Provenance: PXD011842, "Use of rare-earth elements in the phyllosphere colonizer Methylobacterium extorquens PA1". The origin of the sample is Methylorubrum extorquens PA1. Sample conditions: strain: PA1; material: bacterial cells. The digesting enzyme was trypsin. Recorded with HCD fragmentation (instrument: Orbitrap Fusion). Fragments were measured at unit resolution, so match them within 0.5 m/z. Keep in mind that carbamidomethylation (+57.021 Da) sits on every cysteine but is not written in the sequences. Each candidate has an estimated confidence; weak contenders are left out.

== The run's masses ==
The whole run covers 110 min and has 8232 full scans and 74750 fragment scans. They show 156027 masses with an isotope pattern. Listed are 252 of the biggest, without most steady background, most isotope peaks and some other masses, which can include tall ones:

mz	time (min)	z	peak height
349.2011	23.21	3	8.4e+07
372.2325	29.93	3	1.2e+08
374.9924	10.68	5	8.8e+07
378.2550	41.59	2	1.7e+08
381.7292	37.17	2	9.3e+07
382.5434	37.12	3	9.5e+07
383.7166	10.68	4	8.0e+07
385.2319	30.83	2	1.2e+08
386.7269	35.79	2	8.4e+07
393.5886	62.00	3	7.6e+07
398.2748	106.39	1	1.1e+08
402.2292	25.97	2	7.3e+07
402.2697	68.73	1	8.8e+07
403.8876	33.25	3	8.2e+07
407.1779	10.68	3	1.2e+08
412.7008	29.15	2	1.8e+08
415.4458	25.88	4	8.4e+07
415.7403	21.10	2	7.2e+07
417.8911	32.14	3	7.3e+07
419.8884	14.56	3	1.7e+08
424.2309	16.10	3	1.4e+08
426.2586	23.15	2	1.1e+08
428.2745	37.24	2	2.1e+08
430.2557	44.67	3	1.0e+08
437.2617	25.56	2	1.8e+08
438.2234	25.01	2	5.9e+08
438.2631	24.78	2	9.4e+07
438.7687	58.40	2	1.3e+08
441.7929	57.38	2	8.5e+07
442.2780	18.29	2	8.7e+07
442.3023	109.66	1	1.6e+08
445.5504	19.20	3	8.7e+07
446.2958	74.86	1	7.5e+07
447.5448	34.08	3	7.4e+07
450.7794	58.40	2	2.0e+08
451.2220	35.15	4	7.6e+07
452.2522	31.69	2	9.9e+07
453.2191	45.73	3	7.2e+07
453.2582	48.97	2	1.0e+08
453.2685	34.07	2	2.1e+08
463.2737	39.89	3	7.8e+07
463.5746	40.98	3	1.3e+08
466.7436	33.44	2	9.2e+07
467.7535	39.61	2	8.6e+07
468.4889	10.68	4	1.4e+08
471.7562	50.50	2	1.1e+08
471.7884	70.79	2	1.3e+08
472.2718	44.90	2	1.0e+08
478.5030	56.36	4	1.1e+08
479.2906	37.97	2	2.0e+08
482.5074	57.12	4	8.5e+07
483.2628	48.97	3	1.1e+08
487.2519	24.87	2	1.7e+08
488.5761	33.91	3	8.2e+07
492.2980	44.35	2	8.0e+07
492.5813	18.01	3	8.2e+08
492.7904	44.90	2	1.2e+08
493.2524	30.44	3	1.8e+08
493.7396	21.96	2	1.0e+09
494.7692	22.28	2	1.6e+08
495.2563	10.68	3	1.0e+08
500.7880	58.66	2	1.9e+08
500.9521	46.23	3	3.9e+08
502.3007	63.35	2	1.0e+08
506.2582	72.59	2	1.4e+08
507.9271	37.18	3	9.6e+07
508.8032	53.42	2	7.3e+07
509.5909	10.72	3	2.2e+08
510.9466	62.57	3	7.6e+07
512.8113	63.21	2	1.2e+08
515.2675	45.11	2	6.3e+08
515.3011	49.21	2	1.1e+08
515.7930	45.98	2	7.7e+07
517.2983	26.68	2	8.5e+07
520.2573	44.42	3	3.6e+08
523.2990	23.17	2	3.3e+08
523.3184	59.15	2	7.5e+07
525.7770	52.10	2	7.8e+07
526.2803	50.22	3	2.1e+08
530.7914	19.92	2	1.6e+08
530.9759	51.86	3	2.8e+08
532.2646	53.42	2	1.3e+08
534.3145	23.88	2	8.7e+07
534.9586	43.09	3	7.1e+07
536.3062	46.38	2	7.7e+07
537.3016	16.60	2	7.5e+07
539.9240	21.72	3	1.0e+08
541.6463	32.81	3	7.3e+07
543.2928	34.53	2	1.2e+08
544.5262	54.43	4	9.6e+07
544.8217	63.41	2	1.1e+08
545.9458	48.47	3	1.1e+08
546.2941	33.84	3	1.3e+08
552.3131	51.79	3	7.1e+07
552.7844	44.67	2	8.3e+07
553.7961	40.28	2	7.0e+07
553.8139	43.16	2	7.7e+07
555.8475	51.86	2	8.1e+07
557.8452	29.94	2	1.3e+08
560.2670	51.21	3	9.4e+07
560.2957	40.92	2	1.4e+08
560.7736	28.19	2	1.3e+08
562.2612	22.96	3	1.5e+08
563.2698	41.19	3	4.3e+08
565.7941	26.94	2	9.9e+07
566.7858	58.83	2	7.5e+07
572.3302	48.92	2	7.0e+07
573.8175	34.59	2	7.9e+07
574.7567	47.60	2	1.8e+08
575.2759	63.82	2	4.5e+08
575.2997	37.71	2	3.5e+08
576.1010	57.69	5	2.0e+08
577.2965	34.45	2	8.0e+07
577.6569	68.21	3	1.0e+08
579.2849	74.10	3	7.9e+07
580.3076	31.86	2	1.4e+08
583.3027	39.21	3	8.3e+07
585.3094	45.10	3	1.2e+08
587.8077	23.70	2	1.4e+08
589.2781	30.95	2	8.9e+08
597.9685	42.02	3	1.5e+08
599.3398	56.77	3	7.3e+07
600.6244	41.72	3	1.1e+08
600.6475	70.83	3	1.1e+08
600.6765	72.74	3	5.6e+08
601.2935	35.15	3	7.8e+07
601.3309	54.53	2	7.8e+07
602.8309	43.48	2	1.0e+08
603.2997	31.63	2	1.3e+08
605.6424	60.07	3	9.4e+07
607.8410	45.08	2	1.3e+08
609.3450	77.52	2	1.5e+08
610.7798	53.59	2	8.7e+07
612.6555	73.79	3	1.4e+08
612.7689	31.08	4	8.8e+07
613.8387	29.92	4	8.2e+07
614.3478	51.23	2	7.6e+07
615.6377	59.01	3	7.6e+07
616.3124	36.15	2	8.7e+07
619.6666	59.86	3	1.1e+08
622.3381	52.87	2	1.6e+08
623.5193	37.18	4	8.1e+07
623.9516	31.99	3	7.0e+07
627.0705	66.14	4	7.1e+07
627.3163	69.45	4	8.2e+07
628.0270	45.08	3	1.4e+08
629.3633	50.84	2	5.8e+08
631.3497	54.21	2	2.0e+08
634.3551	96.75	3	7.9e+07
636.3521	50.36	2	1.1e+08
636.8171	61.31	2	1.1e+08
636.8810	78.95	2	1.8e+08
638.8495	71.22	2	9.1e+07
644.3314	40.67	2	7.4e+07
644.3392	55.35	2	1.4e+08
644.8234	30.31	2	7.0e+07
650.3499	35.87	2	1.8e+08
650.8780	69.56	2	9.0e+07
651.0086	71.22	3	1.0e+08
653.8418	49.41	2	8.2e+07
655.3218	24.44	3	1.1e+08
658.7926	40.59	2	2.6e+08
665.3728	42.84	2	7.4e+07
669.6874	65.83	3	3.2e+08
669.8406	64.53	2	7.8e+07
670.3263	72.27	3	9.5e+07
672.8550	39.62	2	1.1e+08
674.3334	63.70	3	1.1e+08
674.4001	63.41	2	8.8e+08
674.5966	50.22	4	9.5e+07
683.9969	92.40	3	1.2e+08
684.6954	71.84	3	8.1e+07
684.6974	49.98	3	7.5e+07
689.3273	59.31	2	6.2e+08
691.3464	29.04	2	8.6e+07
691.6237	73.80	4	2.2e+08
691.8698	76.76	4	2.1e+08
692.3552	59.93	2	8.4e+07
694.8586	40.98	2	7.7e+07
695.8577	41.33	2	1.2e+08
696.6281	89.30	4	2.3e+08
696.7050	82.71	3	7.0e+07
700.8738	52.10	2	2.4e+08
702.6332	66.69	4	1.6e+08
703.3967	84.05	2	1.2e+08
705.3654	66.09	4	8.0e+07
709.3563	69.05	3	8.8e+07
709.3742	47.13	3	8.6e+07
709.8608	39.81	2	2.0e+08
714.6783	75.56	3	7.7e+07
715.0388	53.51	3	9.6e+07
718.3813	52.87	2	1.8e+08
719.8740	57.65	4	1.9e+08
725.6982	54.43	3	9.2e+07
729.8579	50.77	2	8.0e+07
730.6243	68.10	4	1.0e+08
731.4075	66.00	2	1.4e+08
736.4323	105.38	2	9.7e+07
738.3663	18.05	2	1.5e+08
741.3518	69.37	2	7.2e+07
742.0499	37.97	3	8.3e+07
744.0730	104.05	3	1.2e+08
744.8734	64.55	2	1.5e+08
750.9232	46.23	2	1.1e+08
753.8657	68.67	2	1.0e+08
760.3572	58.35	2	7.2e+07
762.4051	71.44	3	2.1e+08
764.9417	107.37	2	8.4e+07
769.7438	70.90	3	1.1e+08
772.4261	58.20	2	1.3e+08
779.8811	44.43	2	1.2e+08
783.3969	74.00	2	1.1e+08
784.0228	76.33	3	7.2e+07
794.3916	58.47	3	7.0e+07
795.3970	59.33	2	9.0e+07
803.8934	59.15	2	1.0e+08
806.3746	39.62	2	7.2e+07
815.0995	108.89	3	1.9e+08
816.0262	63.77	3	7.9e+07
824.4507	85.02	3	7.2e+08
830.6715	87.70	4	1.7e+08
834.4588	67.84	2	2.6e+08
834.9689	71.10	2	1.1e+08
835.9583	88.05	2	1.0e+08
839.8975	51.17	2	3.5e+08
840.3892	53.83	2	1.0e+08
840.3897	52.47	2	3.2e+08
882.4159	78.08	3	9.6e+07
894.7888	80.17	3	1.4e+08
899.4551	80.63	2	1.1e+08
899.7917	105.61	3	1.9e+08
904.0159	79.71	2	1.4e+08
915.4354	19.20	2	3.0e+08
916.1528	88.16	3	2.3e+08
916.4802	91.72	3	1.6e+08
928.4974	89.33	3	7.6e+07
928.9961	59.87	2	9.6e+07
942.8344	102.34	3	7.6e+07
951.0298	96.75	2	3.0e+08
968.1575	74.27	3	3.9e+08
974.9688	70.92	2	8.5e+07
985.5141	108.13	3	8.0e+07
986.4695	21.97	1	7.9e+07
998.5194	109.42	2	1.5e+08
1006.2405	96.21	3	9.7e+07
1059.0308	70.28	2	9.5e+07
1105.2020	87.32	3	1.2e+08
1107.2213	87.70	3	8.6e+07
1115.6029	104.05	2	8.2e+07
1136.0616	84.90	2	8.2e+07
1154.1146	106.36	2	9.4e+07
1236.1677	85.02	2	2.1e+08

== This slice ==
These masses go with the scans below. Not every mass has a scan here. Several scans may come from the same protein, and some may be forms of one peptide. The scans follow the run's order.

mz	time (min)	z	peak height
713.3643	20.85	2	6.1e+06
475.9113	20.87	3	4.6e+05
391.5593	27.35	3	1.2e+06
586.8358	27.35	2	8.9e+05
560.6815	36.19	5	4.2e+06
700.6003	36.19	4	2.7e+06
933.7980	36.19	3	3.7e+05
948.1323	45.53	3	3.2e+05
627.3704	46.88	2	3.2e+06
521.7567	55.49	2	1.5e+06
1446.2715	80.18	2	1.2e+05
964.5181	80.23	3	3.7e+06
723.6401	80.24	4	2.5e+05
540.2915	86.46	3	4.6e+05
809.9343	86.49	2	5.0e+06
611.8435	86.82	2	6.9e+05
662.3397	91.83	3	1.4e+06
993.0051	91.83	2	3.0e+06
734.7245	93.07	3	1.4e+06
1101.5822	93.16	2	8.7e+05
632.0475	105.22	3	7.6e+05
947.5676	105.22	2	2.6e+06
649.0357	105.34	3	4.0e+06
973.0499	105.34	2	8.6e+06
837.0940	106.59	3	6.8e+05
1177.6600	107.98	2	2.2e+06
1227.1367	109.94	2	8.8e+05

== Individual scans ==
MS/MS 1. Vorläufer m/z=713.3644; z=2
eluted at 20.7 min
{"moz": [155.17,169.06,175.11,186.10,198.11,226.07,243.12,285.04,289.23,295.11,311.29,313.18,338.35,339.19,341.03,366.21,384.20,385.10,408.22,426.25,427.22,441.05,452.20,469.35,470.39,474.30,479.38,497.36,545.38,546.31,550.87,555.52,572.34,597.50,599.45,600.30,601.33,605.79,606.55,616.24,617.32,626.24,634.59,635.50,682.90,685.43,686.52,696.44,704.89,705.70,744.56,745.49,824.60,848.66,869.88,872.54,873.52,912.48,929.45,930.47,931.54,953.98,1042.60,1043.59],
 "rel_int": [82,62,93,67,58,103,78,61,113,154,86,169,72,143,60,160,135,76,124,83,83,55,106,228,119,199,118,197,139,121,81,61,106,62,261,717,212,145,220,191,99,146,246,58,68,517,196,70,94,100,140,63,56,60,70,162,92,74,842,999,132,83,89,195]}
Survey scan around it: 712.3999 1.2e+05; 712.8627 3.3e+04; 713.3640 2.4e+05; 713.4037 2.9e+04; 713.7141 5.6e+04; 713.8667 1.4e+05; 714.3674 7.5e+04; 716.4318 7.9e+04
What each peak is:
y1	175.11
b3-H2O	198.11
y2	289.23
b4-H2O	295.11
b4	313.18
b5-H2O	366.21
b5	384.20
a6	469.35
y4	474.30
b6-H2O	479.38
b6	497.36
y5	545.38
y6	616.24
y6 iso1	617.32
y13^2	634.59
y7	744.56
y7 iso1	745.49
y8	872.54
y8 iso1	873.52
y9-NH3	912.48
y9	929.45
y10	1042.60
Peptide candidates:
* ASGPAIGQQAAGQNR	99%

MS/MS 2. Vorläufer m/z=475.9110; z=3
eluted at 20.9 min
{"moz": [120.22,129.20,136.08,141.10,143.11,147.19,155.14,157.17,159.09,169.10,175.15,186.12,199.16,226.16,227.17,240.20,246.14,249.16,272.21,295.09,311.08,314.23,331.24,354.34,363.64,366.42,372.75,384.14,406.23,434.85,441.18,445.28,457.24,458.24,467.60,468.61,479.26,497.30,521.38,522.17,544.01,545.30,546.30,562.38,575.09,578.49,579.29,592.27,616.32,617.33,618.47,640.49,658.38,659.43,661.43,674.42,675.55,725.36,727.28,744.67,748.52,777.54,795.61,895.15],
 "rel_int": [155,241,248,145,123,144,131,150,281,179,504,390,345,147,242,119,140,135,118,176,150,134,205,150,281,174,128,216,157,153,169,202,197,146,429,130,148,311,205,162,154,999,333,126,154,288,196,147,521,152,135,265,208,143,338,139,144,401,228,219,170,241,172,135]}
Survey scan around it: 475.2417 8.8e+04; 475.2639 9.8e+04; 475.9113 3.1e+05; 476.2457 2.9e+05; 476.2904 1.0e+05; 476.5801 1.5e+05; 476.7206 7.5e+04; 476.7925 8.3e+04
The same neutral mass as scan 1, at another charge and at about the same time. Shared peaks include scan 1's b5, b6, y1, y5 and y6.
What each peak is:
b2-H2O	141.10
y1-H2O or b4^2	157.17
b2	159.09
y1	175.15
y7^2	372.75
b5	384.14
b10^2	441.18
y4-NH3	457.24
b6-H2O	479.26
b6	497.30
y5	545.30
y5 iso1	546.30
y6	616.32
y6 iso1	617.33
Peptide candidates:
* ASGPAIGQQAAGQNR	99%

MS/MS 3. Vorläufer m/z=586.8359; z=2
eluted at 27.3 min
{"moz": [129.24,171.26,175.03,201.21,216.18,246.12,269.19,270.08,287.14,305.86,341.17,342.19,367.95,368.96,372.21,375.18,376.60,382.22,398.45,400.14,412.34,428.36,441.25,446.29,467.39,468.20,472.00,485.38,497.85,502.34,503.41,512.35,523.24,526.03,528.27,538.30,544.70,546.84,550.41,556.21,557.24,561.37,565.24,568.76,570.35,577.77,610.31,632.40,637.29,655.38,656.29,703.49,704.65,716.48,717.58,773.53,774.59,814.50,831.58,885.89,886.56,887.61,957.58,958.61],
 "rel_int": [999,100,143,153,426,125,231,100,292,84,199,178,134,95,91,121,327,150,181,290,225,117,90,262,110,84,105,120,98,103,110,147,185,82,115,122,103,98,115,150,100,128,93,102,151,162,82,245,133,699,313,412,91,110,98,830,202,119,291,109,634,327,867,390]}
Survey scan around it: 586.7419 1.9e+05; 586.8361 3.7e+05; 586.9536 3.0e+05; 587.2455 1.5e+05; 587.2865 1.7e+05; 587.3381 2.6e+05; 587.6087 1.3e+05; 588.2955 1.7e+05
What each peak is:
y1	175.03
b2	216.18
b3-H2O	269.19
b3	287.14
a4	372.21
b4-H2O	382.22
y5-NH3	570.35
prec-H2O^2	577.77
y6	716.48
y7	773.53
y7 iso1	774.59
y8	886.56
y8 iso1	887.61
y9	957.58
y9 iso1	958.61
Peptide candidates:
* SKALGEAEVLR	99%

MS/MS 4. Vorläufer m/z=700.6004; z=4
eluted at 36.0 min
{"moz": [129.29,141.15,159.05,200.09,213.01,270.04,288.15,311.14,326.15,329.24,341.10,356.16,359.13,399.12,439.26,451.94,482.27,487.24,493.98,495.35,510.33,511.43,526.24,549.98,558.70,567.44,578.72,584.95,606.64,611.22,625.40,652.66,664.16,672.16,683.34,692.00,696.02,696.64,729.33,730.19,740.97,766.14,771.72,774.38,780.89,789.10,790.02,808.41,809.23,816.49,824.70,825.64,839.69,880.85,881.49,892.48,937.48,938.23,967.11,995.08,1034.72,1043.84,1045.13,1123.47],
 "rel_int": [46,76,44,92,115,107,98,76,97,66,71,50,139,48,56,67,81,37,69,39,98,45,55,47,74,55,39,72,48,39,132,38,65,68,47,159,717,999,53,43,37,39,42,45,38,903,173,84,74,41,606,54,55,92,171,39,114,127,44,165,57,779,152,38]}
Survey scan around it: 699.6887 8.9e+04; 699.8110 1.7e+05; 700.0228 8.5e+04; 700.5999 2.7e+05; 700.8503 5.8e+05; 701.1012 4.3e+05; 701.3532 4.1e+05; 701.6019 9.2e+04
What each peak is:
b2	159.05
b3-H2O	270.04
b3	288.15
y3-H2O	311.14
y3	329.24
b4-H2O	341.10
b4	359.13
b5	487.24
y17^3	625.40
y14^2	789.10
y15^2 or b24^3	824.70
y16^2 or b18^2	880.85
y17^2	937.48
y18^2	995.08
y19^2	1043.84
Peptide candidates:
* GTEAQAGVPDLLAPHSESTQSTHRPGR	99%

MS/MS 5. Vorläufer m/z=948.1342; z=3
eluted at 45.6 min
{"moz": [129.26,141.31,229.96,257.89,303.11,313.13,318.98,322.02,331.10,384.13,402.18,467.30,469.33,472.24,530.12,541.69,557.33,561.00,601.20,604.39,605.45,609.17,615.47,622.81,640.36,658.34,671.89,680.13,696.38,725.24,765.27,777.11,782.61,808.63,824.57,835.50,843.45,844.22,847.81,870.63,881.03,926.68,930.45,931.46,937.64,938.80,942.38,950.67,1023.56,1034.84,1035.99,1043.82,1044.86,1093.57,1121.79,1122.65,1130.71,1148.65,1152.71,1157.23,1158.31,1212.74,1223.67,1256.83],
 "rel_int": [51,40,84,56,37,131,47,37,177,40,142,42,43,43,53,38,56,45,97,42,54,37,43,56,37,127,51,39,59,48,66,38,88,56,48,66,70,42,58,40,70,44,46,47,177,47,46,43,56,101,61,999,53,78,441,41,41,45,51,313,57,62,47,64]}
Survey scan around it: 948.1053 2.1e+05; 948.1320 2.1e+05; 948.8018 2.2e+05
What each peak is:
a3	303.11
b3-H2O	313.13
b3	331.10
b4-H2O	384.13
b4	402.18
y4-H2O	467.30
b6	601.20
y5-H2O	604.39
b7-H2O	640.36
b7	658.34
y12^2	671.89
y15^2	824.57
y17^2	937.64
y19-H2O^2 or y19-NH3^2	1034.84
y19^2	1043.82
y21^2	1121.79
y22^2	1157.23
y24^2	1256.83
Peptide candidates:
* (+43.01)-GTEAQAGVPDLLAPHSESTQSTHRPGR	40%
* anything else	60%

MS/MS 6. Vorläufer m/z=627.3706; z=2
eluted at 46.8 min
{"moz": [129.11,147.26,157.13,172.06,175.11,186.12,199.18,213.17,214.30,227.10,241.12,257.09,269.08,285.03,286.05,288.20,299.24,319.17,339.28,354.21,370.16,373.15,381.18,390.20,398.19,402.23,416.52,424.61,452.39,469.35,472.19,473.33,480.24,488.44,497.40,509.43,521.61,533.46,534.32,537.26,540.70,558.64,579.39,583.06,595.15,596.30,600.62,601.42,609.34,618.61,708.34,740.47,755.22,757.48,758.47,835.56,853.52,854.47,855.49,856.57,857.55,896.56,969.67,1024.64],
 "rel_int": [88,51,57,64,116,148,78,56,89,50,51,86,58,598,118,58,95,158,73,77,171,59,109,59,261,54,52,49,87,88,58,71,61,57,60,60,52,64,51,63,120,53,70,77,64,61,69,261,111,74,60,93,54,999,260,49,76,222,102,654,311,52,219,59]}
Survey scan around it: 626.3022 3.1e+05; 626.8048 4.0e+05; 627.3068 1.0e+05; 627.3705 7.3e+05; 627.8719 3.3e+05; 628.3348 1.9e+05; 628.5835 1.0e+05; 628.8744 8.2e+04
What each peak is:
a2	129.11
y1	175.11
a3	257.09
b3	285.03
y2	288.20
b4-NH3	381.18
b4	398.19
y3	402.23
a5	469.35
y4	473.33
b5-NH3	480.24
b5	497.40
b6-NH3	537.26
y5	601.42
y7-NH3	740.47
y7	757.48
y7 iso1	758.47
b9-NH3	835.56
y8	856.57
y8 iso1	857.55
y9	969.67
Peptide candidates:
* VGQIVGVQANLR	99%

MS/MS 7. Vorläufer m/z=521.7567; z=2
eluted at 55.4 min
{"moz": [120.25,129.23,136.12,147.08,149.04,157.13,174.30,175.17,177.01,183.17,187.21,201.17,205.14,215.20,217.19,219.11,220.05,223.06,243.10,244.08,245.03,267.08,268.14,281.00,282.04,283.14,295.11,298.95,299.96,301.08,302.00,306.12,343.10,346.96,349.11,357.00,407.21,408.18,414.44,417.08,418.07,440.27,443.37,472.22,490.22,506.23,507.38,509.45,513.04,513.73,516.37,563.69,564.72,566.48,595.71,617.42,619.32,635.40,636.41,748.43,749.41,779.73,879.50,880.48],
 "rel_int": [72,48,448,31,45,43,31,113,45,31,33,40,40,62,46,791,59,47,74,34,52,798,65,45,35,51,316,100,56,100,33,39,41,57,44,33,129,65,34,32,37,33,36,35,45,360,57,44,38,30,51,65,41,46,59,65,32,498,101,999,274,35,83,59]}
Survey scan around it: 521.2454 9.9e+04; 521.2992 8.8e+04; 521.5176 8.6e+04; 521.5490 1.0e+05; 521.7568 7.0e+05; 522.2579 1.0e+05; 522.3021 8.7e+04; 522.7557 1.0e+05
What each peak is:
y1-H2O	157.13
y1	175.17
a2	267.08
b2	295.11
y2	306.12
y3	407.21
y4	506.23
y4 iso1	507.38
y5-H2O	617.42
y5	635.40
y6	748.43
y6 iso1	749.41
y7	879.50
y7 iso1	880.48
Peptide candidates:
* YMLEVTMR	99%

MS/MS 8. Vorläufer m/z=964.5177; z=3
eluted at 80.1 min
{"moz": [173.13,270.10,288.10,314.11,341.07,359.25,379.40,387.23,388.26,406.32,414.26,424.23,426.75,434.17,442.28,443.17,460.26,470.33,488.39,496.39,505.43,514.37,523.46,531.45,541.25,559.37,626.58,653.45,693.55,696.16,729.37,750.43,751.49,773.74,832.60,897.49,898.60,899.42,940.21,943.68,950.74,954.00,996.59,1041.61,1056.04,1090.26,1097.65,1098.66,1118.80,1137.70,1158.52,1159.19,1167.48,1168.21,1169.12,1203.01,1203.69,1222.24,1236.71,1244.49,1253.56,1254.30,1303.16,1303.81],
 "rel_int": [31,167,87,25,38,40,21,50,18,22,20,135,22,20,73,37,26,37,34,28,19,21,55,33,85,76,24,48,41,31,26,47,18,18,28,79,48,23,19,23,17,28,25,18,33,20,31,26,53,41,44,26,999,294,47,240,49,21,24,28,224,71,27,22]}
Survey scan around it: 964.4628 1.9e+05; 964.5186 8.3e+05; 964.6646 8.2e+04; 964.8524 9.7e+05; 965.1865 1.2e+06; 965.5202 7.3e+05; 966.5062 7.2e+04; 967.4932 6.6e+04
What each peak is:
y3^2	173.13
b3-H2O	270.10
b3	288.10
a4	359.25
b4	387.23
b4 iso1	388.26
a5	460.26
b5-H2O	470.33
b5	488.39
b6-H2O	541.25
b6	559.37
y8	750.43
y8 iso1	751.49
y9	897.49
y9 iso1	898.60
y10	996.59
y21^2	1090.26
y11	1097.65
y11 iso1	1098.66
y22^2	1118.80
y23^2	1167.48
y24^2	1203.01
y25^2	1253.56
Peptide candidates:
* SSLVTAPGATTRPQSQLVTVFGGSGFLGR	90%

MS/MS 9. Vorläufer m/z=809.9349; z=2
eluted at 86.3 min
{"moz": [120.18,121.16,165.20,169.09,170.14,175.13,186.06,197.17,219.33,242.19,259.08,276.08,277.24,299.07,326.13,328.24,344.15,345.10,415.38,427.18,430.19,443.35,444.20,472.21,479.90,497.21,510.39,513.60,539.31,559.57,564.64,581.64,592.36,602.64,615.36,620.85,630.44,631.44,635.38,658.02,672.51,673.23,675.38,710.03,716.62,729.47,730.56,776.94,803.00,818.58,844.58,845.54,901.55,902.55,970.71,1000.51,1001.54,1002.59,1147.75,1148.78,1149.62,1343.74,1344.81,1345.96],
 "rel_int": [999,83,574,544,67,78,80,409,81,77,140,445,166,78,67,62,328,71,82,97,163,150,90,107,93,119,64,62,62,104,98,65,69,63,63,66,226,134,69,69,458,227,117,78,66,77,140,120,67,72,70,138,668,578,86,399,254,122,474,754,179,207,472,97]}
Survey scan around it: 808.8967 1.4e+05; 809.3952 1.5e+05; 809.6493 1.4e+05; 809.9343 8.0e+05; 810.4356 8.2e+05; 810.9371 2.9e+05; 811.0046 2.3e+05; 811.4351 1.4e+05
What each peak is:
y1	175.13
b2-NH3	259.08
b2	276.08
y4	430.19
b4	472.21
y5	559.57
y6	630.44
y13^2	672.51
y7	729.47
y8	844.58
y9	901.55
y10	1000.51
y10 iso1	1001.54
y11	1147.75
y13	1343.74
Peptide candidates:
* FQPVFVGDVAEAIAR	99%

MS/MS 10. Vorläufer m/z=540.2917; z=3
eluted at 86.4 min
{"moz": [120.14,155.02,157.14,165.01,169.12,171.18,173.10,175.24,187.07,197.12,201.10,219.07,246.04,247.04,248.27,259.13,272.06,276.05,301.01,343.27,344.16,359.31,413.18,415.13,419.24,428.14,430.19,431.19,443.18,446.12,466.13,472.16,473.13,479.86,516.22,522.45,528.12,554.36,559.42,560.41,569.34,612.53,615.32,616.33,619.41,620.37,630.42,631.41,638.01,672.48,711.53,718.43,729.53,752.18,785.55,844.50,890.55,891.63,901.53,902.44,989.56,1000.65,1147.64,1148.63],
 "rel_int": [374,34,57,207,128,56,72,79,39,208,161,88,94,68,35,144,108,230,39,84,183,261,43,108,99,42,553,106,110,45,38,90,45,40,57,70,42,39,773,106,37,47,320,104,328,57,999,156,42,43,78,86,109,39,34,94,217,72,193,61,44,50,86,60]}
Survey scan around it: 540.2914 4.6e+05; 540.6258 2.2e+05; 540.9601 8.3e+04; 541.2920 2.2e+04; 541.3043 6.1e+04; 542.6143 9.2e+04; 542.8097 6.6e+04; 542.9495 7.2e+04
Same neutral mass as scan 9, at another charge and at about the same time. Recurring here: scan 9's y5, y6, y7, y8, y9, y10, y11 and y13^2.
What each peak is:
Imm-F	120.14
y1-H2O	157.14
y1	175.24
b2-NH3	259.13
b2	276.05
y3	359.31
y4	430.19
y4 iso1	431.19
y5	559.42
y5 iso1	560.41
b5	619.41
b5 iso1	620.37
y6	630.42
y6 iso1	631.41
y13^2	672.48
y7-H2O	711.53
b6	718.43
y7	729.53
y8	844.50
b8	890.55
b8 iso1	891.63
y9	901.53
y9 iso1	902.44
b9	989.56
y10	1000.65
y11	1147.64
y11 iso1	1148.63
Peptide candidates:
* FQPVFVGDVAEAIAR	99%

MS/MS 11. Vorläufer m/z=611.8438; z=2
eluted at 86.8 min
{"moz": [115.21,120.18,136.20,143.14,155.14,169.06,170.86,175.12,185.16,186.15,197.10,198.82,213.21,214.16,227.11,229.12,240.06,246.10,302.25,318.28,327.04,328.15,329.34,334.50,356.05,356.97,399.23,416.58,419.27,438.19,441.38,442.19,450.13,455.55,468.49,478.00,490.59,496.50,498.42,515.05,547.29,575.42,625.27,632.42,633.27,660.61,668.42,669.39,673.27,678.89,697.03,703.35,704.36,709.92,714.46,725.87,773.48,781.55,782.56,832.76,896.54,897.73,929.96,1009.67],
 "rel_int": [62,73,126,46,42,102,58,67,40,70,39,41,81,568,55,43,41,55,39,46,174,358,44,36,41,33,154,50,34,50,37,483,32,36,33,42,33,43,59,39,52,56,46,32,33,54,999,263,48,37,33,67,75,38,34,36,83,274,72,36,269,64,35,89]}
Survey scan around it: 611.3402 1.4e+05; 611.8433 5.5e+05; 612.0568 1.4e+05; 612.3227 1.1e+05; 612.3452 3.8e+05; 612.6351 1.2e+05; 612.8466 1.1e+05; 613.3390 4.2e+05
What each peak is:
b1	115.21
y1	175.12
a2	186.15
b2	214.16
y2-NH3	229.12
y2	246.10
b3	327.04
y3-NH3	328.15
b4 or y4	442.19
y6	668.42
y6 iso1	669.39
y7 or b7	781.55
y8	896.54
y8 iso1	897.73
y9	1009.67
Peptide candidates:
* (+43.01)-AVLDLPEPVAR	85%
* anything else	15%

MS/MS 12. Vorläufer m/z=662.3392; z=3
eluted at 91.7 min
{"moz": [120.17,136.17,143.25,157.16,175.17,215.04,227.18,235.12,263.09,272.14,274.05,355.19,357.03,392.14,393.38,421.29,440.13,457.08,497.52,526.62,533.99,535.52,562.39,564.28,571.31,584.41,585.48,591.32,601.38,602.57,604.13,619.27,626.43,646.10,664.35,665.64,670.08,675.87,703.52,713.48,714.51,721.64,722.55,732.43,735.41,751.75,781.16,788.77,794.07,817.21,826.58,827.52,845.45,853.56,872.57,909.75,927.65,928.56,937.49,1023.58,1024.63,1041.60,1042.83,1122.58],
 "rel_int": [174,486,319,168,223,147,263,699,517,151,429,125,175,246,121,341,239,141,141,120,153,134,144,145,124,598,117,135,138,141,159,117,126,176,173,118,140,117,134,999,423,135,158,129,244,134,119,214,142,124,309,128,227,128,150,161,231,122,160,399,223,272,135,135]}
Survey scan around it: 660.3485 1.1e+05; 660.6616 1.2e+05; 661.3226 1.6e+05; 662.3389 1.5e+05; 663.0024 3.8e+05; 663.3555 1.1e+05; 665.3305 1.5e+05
What each peak is:
Imm-F	120.17
Imm-Y	136.17
y1-H2O	157.16
y1	175.17
a2	235.12
b2	263.09
y2	274.05
b3	392.14
y3	421.29
b5	562.39
y4	584.41
y4 iso1	585.48
b6-H2O	601.38
b6	619.27
y5	713.48
y5 iso1	714.51
y6	826.58
y6 iso1	827.52
b8	845.45
y7	927.65
y7 iso1	928.56
y8	1041.60
Peptide candidates:
* VYELGGPEVNTLEYFVR	99%

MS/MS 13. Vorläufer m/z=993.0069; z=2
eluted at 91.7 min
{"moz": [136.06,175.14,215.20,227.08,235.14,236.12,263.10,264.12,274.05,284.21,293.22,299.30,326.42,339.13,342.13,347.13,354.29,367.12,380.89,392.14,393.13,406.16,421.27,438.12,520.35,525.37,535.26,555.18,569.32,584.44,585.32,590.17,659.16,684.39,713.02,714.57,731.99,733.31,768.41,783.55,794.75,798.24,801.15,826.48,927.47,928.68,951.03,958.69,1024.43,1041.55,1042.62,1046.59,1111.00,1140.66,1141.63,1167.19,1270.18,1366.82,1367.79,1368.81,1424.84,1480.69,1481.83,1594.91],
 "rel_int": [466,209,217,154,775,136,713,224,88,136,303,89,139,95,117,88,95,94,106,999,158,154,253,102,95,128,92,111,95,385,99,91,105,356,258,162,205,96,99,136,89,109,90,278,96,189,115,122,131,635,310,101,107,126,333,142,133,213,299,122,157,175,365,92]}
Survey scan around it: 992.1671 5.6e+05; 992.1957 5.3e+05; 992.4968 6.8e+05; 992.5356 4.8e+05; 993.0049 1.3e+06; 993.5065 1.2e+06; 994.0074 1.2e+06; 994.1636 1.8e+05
Same neutral mass as scan 12, at another charge and at about the same time. The peaks in common include that scan's b3, y1, y2, y3, y4, y6, y7 and y8.
What each peak is:
Imm-Y	136.06
y1	175.14
a2	235.14
b2	263.10
y2	274.05
b3	392.14
b3 iso1	393.13
y3	421.27
y4	584.44
y4 iso1	585.32
y6	826.48
y7	927.47
y8	1041.55
y8 iso1	1042.62
y9	1140.66
b11-H2O	1141.63
y11	1366.82
y13	1480.69
Peptide candidates:
* VYELGGPEVNTLEYFVR	99%

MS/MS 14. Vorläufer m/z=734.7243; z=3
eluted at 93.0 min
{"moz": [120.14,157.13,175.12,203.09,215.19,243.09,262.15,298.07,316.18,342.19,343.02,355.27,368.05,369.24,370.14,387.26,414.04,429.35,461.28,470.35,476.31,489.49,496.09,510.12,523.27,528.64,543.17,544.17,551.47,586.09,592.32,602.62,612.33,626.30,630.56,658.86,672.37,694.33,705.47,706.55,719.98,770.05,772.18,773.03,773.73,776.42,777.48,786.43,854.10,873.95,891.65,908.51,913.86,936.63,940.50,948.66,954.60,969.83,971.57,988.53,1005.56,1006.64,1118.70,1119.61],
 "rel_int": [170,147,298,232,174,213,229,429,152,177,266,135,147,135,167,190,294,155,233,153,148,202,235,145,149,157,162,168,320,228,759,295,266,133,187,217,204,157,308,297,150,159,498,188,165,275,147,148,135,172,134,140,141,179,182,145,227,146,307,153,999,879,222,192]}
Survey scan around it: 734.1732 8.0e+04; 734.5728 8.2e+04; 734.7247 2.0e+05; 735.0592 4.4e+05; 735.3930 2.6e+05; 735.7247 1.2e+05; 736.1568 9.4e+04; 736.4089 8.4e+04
What each peak is:
y1-H2O	157.13
y1	175.12
b2	203.09
y2	262.15
b3	316.18
b4	387.26
y4	461.28
y5	592.32
b7-H2O	612.33
y6	705.47
y7	776.42
y7 iso1	777.48
y18^2	908.51
b10	971.57
y10-NH3	988.53
y10	1005.56
y11	1118.70
y11 iso1	1119.61
Peptide candidates:
* TTIATAAVQNLLGGDALMQASR	99%

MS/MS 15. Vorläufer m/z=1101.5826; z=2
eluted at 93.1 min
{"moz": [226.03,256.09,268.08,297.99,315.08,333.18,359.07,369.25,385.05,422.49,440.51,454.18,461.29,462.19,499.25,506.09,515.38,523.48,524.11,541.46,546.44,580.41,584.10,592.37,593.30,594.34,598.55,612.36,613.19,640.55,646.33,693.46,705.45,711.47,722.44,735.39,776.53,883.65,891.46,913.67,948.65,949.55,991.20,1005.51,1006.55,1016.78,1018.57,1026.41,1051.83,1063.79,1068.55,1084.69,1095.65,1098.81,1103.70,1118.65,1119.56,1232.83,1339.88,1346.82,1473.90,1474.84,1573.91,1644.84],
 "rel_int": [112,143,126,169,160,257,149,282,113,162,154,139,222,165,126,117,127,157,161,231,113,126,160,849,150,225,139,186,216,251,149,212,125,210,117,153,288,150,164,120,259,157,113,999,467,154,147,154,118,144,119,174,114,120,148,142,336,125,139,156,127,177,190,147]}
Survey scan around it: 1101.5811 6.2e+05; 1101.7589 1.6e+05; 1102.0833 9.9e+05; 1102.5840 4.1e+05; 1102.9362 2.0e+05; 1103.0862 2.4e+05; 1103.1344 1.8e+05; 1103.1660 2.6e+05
Same neutral mass as scan 14, in a different charge state and at about the same time. Shared peaks include that scan's y4, y5, y6, y7, y10 and y11.
What each peak is:
y3	333.18
b4-H2O	369.25
y4	461.29
y5	592.37
y5 iso1	593.30
b7-H2O	612.36
y6	705.45
b8-H2O	711.47
y7	776.53
y8	891.46
y9	948.65
y9 iso1	949.55
y10	1005.51
y10 iso1	1006.55
b11	1084.69
y11	1118.65
y14	1473.90
Peptide candidates:
* TTIATAAVQNLLGGDALMQASR	90%

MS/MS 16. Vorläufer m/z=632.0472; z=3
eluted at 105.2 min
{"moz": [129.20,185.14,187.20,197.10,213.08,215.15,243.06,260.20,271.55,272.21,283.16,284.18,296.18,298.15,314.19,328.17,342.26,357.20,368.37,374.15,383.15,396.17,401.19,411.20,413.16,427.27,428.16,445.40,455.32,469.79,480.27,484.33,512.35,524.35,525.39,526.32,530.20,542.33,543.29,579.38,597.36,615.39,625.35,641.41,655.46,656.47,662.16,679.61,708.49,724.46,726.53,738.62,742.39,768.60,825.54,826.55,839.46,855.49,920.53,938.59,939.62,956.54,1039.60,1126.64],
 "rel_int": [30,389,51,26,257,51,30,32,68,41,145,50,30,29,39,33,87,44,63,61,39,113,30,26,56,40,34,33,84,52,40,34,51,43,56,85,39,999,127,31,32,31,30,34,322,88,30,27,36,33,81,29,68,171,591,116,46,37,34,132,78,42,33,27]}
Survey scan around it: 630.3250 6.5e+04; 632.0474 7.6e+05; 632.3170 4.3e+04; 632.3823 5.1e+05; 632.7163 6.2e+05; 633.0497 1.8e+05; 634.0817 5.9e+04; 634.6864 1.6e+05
What each peak is:
a2	185.14
b2	213.08
y2	260.20
a3	314.19
y6^2	328.17
b3	342.26
y3-NH3	357.20
y3	374.15
y4	445.40
b4	455.32
y5-H2O	524.35
b5	526.32
y5	542.33
y5 iso1	543.29
b6	641.41
y6	655.46
y6 iso1	656.47
b7-H2O	724.46
b7	742.39
y7	768.60
y8	825.54
y8 iso1	826.55
b8	855.49
y9	938.59
y9 iso1	939.62
b9	956.54
y10	1039.60
b11	1126.64
Peptide candidates:
* VIEIADTLTLGLLPANLK	99%

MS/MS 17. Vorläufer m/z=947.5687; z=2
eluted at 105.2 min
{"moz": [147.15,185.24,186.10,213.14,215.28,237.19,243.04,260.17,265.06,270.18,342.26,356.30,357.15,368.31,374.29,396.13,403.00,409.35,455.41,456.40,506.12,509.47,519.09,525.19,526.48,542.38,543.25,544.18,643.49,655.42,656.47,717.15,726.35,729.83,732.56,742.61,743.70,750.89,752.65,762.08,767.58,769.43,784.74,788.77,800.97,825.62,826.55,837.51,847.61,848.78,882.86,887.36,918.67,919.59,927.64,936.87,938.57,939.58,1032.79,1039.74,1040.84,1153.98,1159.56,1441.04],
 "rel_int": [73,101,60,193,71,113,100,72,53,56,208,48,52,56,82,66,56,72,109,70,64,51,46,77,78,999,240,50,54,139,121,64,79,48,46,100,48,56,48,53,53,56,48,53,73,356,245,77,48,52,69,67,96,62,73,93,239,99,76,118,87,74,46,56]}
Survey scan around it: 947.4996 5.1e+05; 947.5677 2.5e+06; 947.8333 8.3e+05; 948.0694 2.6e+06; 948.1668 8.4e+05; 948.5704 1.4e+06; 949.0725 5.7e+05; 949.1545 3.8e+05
The same neutral mass as scan 16, at another charge and at about the same time. Shared peaks include that scan's b5, b7, y2, y3, y5, y6, y8 and y10.
What each peak is:
y1	147.15
a2	185.24
b2	213.14
y2	260.17
b3	342.26
y3-H2O	356.30
y3	374.29
b4	455.41
b5	526.48
y5	542.38
y5 iso1	543.25
y6	655.42
b7	742.61
b7 iso1	743.70
y8	825.62
y8 iso1	826.55
b8-H2O	837.51
y10	1039.74
y10 iso1	1040.84
Peptide candidates:
* VIEIADTLTLGLLPANLK	99%

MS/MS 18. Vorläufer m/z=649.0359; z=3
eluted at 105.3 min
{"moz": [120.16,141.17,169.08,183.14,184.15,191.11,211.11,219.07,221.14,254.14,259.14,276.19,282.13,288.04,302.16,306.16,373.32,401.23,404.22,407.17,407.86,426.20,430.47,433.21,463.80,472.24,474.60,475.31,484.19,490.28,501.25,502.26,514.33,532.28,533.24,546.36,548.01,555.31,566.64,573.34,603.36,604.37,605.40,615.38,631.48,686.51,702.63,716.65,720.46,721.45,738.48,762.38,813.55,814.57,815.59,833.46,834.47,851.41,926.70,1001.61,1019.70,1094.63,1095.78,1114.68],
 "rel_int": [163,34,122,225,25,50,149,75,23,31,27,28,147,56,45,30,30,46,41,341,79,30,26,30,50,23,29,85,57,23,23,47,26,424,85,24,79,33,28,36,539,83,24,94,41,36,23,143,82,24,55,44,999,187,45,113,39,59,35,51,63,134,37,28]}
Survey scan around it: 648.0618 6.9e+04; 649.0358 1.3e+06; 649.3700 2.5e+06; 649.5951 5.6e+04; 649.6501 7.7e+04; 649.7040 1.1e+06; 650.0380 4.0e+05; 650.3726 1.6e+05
What each peak is:
Imm-F	120.16
a2	191.11
b2	219.07
y2-NH3	259.14
y2	276.19
b3	306.16
b4-H2O	401.23
y3	404.22
y8^2	407.17
y9^2	463.80
y4	475.31
b5	490.28
y5-H2O	514.33
y5	532.28
y5 iso1	533.24
y11^2	548.01
b6-H2O	573.34
y6	603.36
b12^2	615.38
y7	716.65
b7-H2O	720.46
b7-H2O iso1	721.45
b7	738.48
y8	813.55
y8 iso1	814.57
b8-H2O	833.46
b8-H2O iso1	834.47
b8	851.41
y9	926.70
b10-H2O	1001.61
b10	1019.70
y11	1094.63
y11 iso1	1095.78
b11-H2O	1114.68
Peptide candidates:
* FASLATFLPALPLAGAQTR	99%

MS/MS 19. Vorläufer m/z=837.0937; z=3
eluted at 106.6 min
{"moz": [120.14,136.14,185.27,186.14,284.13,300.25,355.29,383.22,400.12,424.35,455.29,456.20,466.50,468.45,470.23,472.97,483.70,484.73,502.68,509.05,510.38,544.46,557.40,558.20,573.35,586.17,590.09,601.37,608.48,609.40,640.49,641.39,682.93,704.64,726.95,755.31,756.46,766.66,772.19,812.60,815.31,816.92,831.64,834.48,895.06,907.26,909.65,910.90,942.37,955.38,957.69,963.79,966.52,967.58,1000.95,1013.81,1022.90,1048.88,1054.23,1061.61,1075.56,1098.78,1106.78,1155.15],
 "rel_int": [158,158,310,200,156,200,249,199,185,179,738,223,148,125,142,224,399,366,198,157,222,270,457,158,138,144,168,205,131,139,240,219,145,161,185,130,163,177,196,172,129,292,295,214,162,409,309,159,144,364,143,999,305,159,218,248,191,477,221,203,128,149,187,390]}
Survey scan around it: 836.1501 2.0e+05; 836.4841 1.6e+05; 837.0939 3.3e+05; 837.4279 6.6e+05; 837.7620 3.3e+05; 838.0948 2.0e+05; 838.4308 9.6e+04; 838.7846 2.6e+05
What each peak is:
Imm-F	120.14
y8^2	455.29
y10^2	557.40
y5	640.49
y6 or y14^2	755.31
y7	812.60
y16^2	907.26
y8	909.65
y17^2	963.79
y9	966.52
y9 iso1	967.58
y19^2	1048.88
Peptide candidates:
* (+43.01)-ASPDAVIFRPSLVFGPGDGFFNR	65%
* anything else	35%

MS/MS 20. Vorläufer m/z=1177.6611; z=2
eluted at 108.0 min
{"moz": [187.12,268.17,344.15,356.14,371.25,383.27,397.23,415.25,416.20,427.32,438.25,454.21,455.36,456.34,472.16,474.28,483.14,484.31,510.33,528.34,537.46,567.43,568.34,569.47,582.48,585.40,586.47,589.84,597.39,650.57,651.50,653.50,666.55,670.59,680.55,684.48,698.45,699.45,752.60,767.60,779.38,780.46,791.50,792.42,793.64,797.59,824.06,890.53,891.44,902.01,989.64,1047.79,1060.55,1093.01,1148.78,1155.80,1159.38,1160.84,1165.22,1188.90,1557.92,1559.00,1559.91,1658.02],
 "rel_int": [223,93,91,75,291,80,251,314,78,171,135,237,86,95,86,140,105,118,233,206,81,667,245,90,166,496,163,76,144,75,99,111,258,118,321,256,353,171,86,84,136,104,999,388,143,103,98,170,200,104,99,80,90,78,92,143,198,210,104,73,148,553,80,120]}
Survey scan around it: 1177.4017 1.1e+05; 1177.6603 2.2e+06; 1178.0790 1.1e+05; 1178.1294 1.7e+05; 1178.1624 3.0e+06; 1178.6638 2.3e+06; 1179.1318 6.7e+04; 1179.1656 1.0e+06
What each peak is:
a2	187.12
b3	344.15
b4-H2O	397.23
b4	415.25
b4 iso1	416.20
y3-H2O	456.34
y3	474.28
b5-H2O	510.33
b5	528.34
b6-H2O	567.43
b6-H2O iso1	568.34
b6	585.40
b6 iso1	586.47
y12^2	680.55
b7	698.45
b7 iso1	699.45
y14^2 or b8-H2O	779.38
y6	791.50
y6 iso1	792.42
b8	797.59
y7	890.53
y8	989.64
y9	1060.55
y14	1557.92
Peptide candidates:
* TIEALGIVPTAVEAVVPGYLWR	99%

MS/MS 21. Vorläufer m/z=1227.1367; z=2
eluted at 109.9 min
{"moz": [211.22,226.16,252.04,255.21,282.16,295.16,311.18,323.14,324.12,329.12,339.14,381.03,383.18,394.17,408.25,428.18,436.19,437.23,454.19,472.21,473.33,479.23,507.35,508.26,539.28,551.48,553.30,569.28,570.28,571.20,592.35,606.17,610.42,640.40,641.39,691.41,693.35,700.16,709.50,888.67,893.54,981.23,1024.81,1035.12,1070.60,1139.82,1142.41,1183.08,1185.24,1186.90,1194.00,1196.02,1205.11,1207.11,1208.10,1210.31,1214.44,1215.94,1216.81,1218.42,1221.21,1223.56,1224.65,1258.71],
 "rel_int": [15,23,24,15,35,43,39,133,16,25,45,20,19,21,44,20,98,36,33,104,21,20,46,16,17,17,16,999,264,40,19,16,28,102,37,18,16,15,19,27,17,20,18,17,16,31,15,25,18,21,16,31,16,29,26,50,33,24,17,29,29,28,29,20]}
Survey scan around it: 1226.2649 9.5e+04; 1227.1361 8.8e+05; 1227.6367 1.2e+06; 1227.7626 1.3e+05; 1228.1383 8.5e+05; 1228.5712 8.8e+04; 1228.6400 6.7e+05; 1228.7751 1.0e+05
What each peak is:
b4-H2O	311.18
b4	329.12
y5-H2O	454.19
y5	472.21
y5 iso1	473.33
b6-H2O	507.35
b6-H2O iso1	508.26
y6	569.28
y6 iso1	570.28
a7	610.42
y7	640.40
y7 iso1	641.39
Peptide candidates:
* VTAGVPLAPDFFVPDTSVAPPGALD	90%

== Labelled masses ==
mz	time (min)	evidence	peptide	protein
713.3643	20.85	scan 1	ASGPAIGQQAAGQNR	NADH dehydrogenase (Ubiquinone) (B7L0F1)
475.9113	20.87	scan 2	ASGPAIGQQAAGQNR	NADH dehydrogenase (Ubiquinone) (B7L0F1)
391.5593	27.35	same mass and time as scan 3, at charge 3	SKALGEAEVLR	NADH dehydrogenase (Ubiquinone) (B7L0F1)
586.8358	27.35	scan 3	SKALGEAEVLR	NADH dehydrogenase (Ubiquinone) (B7L0F1)
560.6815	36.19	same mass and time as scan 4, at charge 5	GTEAQAGVPDLLAPHSESTQSTHRPGR	NADH dehydrogenase (Ubiquinone) (B7L0F1)
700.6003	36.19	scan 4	GTEAQAGVPDLLAPHSESTQSTHRPGR	NADH dehydrogenase (Ubiquinone) (B7L0F1)
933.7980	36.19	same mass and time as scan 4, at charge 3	GTEAQAGVPDLLAPHSESTQSTHRPGR	NADH dehydrogenase (Ubiquinone) (B7L0F1)
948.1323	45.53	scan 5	(+43.01)-GTEAQAGVPDLLAPHSESTQSTHRPGR (only a guess)	NADH dehydrogenase (Ubiquinone) (B7L0F1), if the peptide is right
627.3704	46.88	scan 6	VGQIVGVQANLR	NADH dehydrogenase (Ubiquinone) (B7L0F1)
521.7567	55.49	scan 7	YMLEVTMR	NADH dehydrogenase (Ubiquinone) (B7L0F1)
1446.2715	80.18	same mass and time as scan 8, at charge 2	SSLVTAPGATTRPQSQLVTVFGGSGFLGR	NADH dehydrogenase (Ubiquinone) (B7L0F1)
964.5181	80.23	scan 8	SSLVTAPGATTRPQSQLVTVFGGSGFLGR	NADH dehydrogenase (Ubiquinone) (B7L0F1)
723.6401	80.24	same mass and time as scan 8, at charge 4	SSLVTAPGATTRPQSQLVTVFGGSGFLGR	NADH dehydrogenase (Ubiquinone) (B7L0F1)
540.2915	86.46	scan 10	FQPVFVGDVAEAIAR	NADH dehydrogenase (Ubiquinone) (B7L0F1)
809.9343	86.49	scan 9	FQPVFVGDVAEAIAR	NADH dehydrogenase (Ubiquinone) (B7L0F1)
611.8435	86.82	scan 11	(+43.01)-AVLDLPEPVAR	NADH dehydrogenase (Ubiquinone) (B7L0F1)
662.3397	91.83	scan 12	VYELGGPEVNTLEYFVR	NADH dehydrogenase (Ubiquinone) (B7L0F1)
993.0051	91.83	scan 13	VYELGGPEVNTLEYFVR	NADH dehydrogenase (Ubiquinone) (B7L0F1)
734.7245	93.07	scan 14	TTIATAAVQNLLGGDALMQASR	Short-chain dehydrogenase/reductase SDR (A0A2N9AN17)
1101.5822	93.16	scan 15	TTIATAAVQNLLGGDALMQASR	Short-chain dehydrogenase/reductase SDR (A0A2N9AN17)
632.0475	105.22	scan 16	VIEIADTLTLGLLPANLK	NADH dehydrogenase (Ubiquinone) (B7L0F1)
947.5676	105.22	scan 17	VIEIADTLTLGLLPANLK	NADH dehydrogenase (Ubiquinone) (B7L0F1)
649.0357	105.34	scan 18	FASLATFLPALPLAGAQTR	NADH dehydrogenase (Ubiquinone) (B7L0F1)
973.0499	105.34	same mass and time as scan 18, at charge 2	FASLATFLPALPLAGAQTR	NADH dehydrogenase (Ubiquinone) (B7L0F1)
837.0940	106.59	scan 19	(+43.01)-ASPDAVIFRPSLVFGPGDGFFNR (uncertain)	NADH dehydrogenase (Ubiquinone) (B7L0F1), if the peptide is right
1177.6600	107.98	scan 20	TIEALGIVPTAVEAVVPGYLWR	NADH dehydrogenase (Ubiquinone) (B7L0F1)
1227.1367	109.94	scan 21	VTAGVPLAPDFFVPDTSVAPPGALD	Short-chain dehydrogenase/reductase SDR (A0A2N9AN17)

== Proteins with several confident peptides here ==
- Scans 1, 2, 3, 4, 6, 7, 8, 9, 10, 11, 12, 13, 16, 17, 18 and 20: 12 peptides of NADH dehydrogenase (Ubiquinone) (Mchl_0755, B7L0F1, Methylorubrum extorquens). These scans cover residues 2-30, 62-73, 144-154, 178-211, 222-246, 249-259, 264-281, 306-327 and 339-380 of its 389 residues. Scans 5 and 19 may belong here too.
- Scans 14, 15 and 21: 2 peptides of Short-chain dehydrogenase/reductase SDR (TK0001_1938, A0A2N9AN17, Methylorubrum extorquens). These scans cover residues 195-216 and 260-284 of its 284 residues.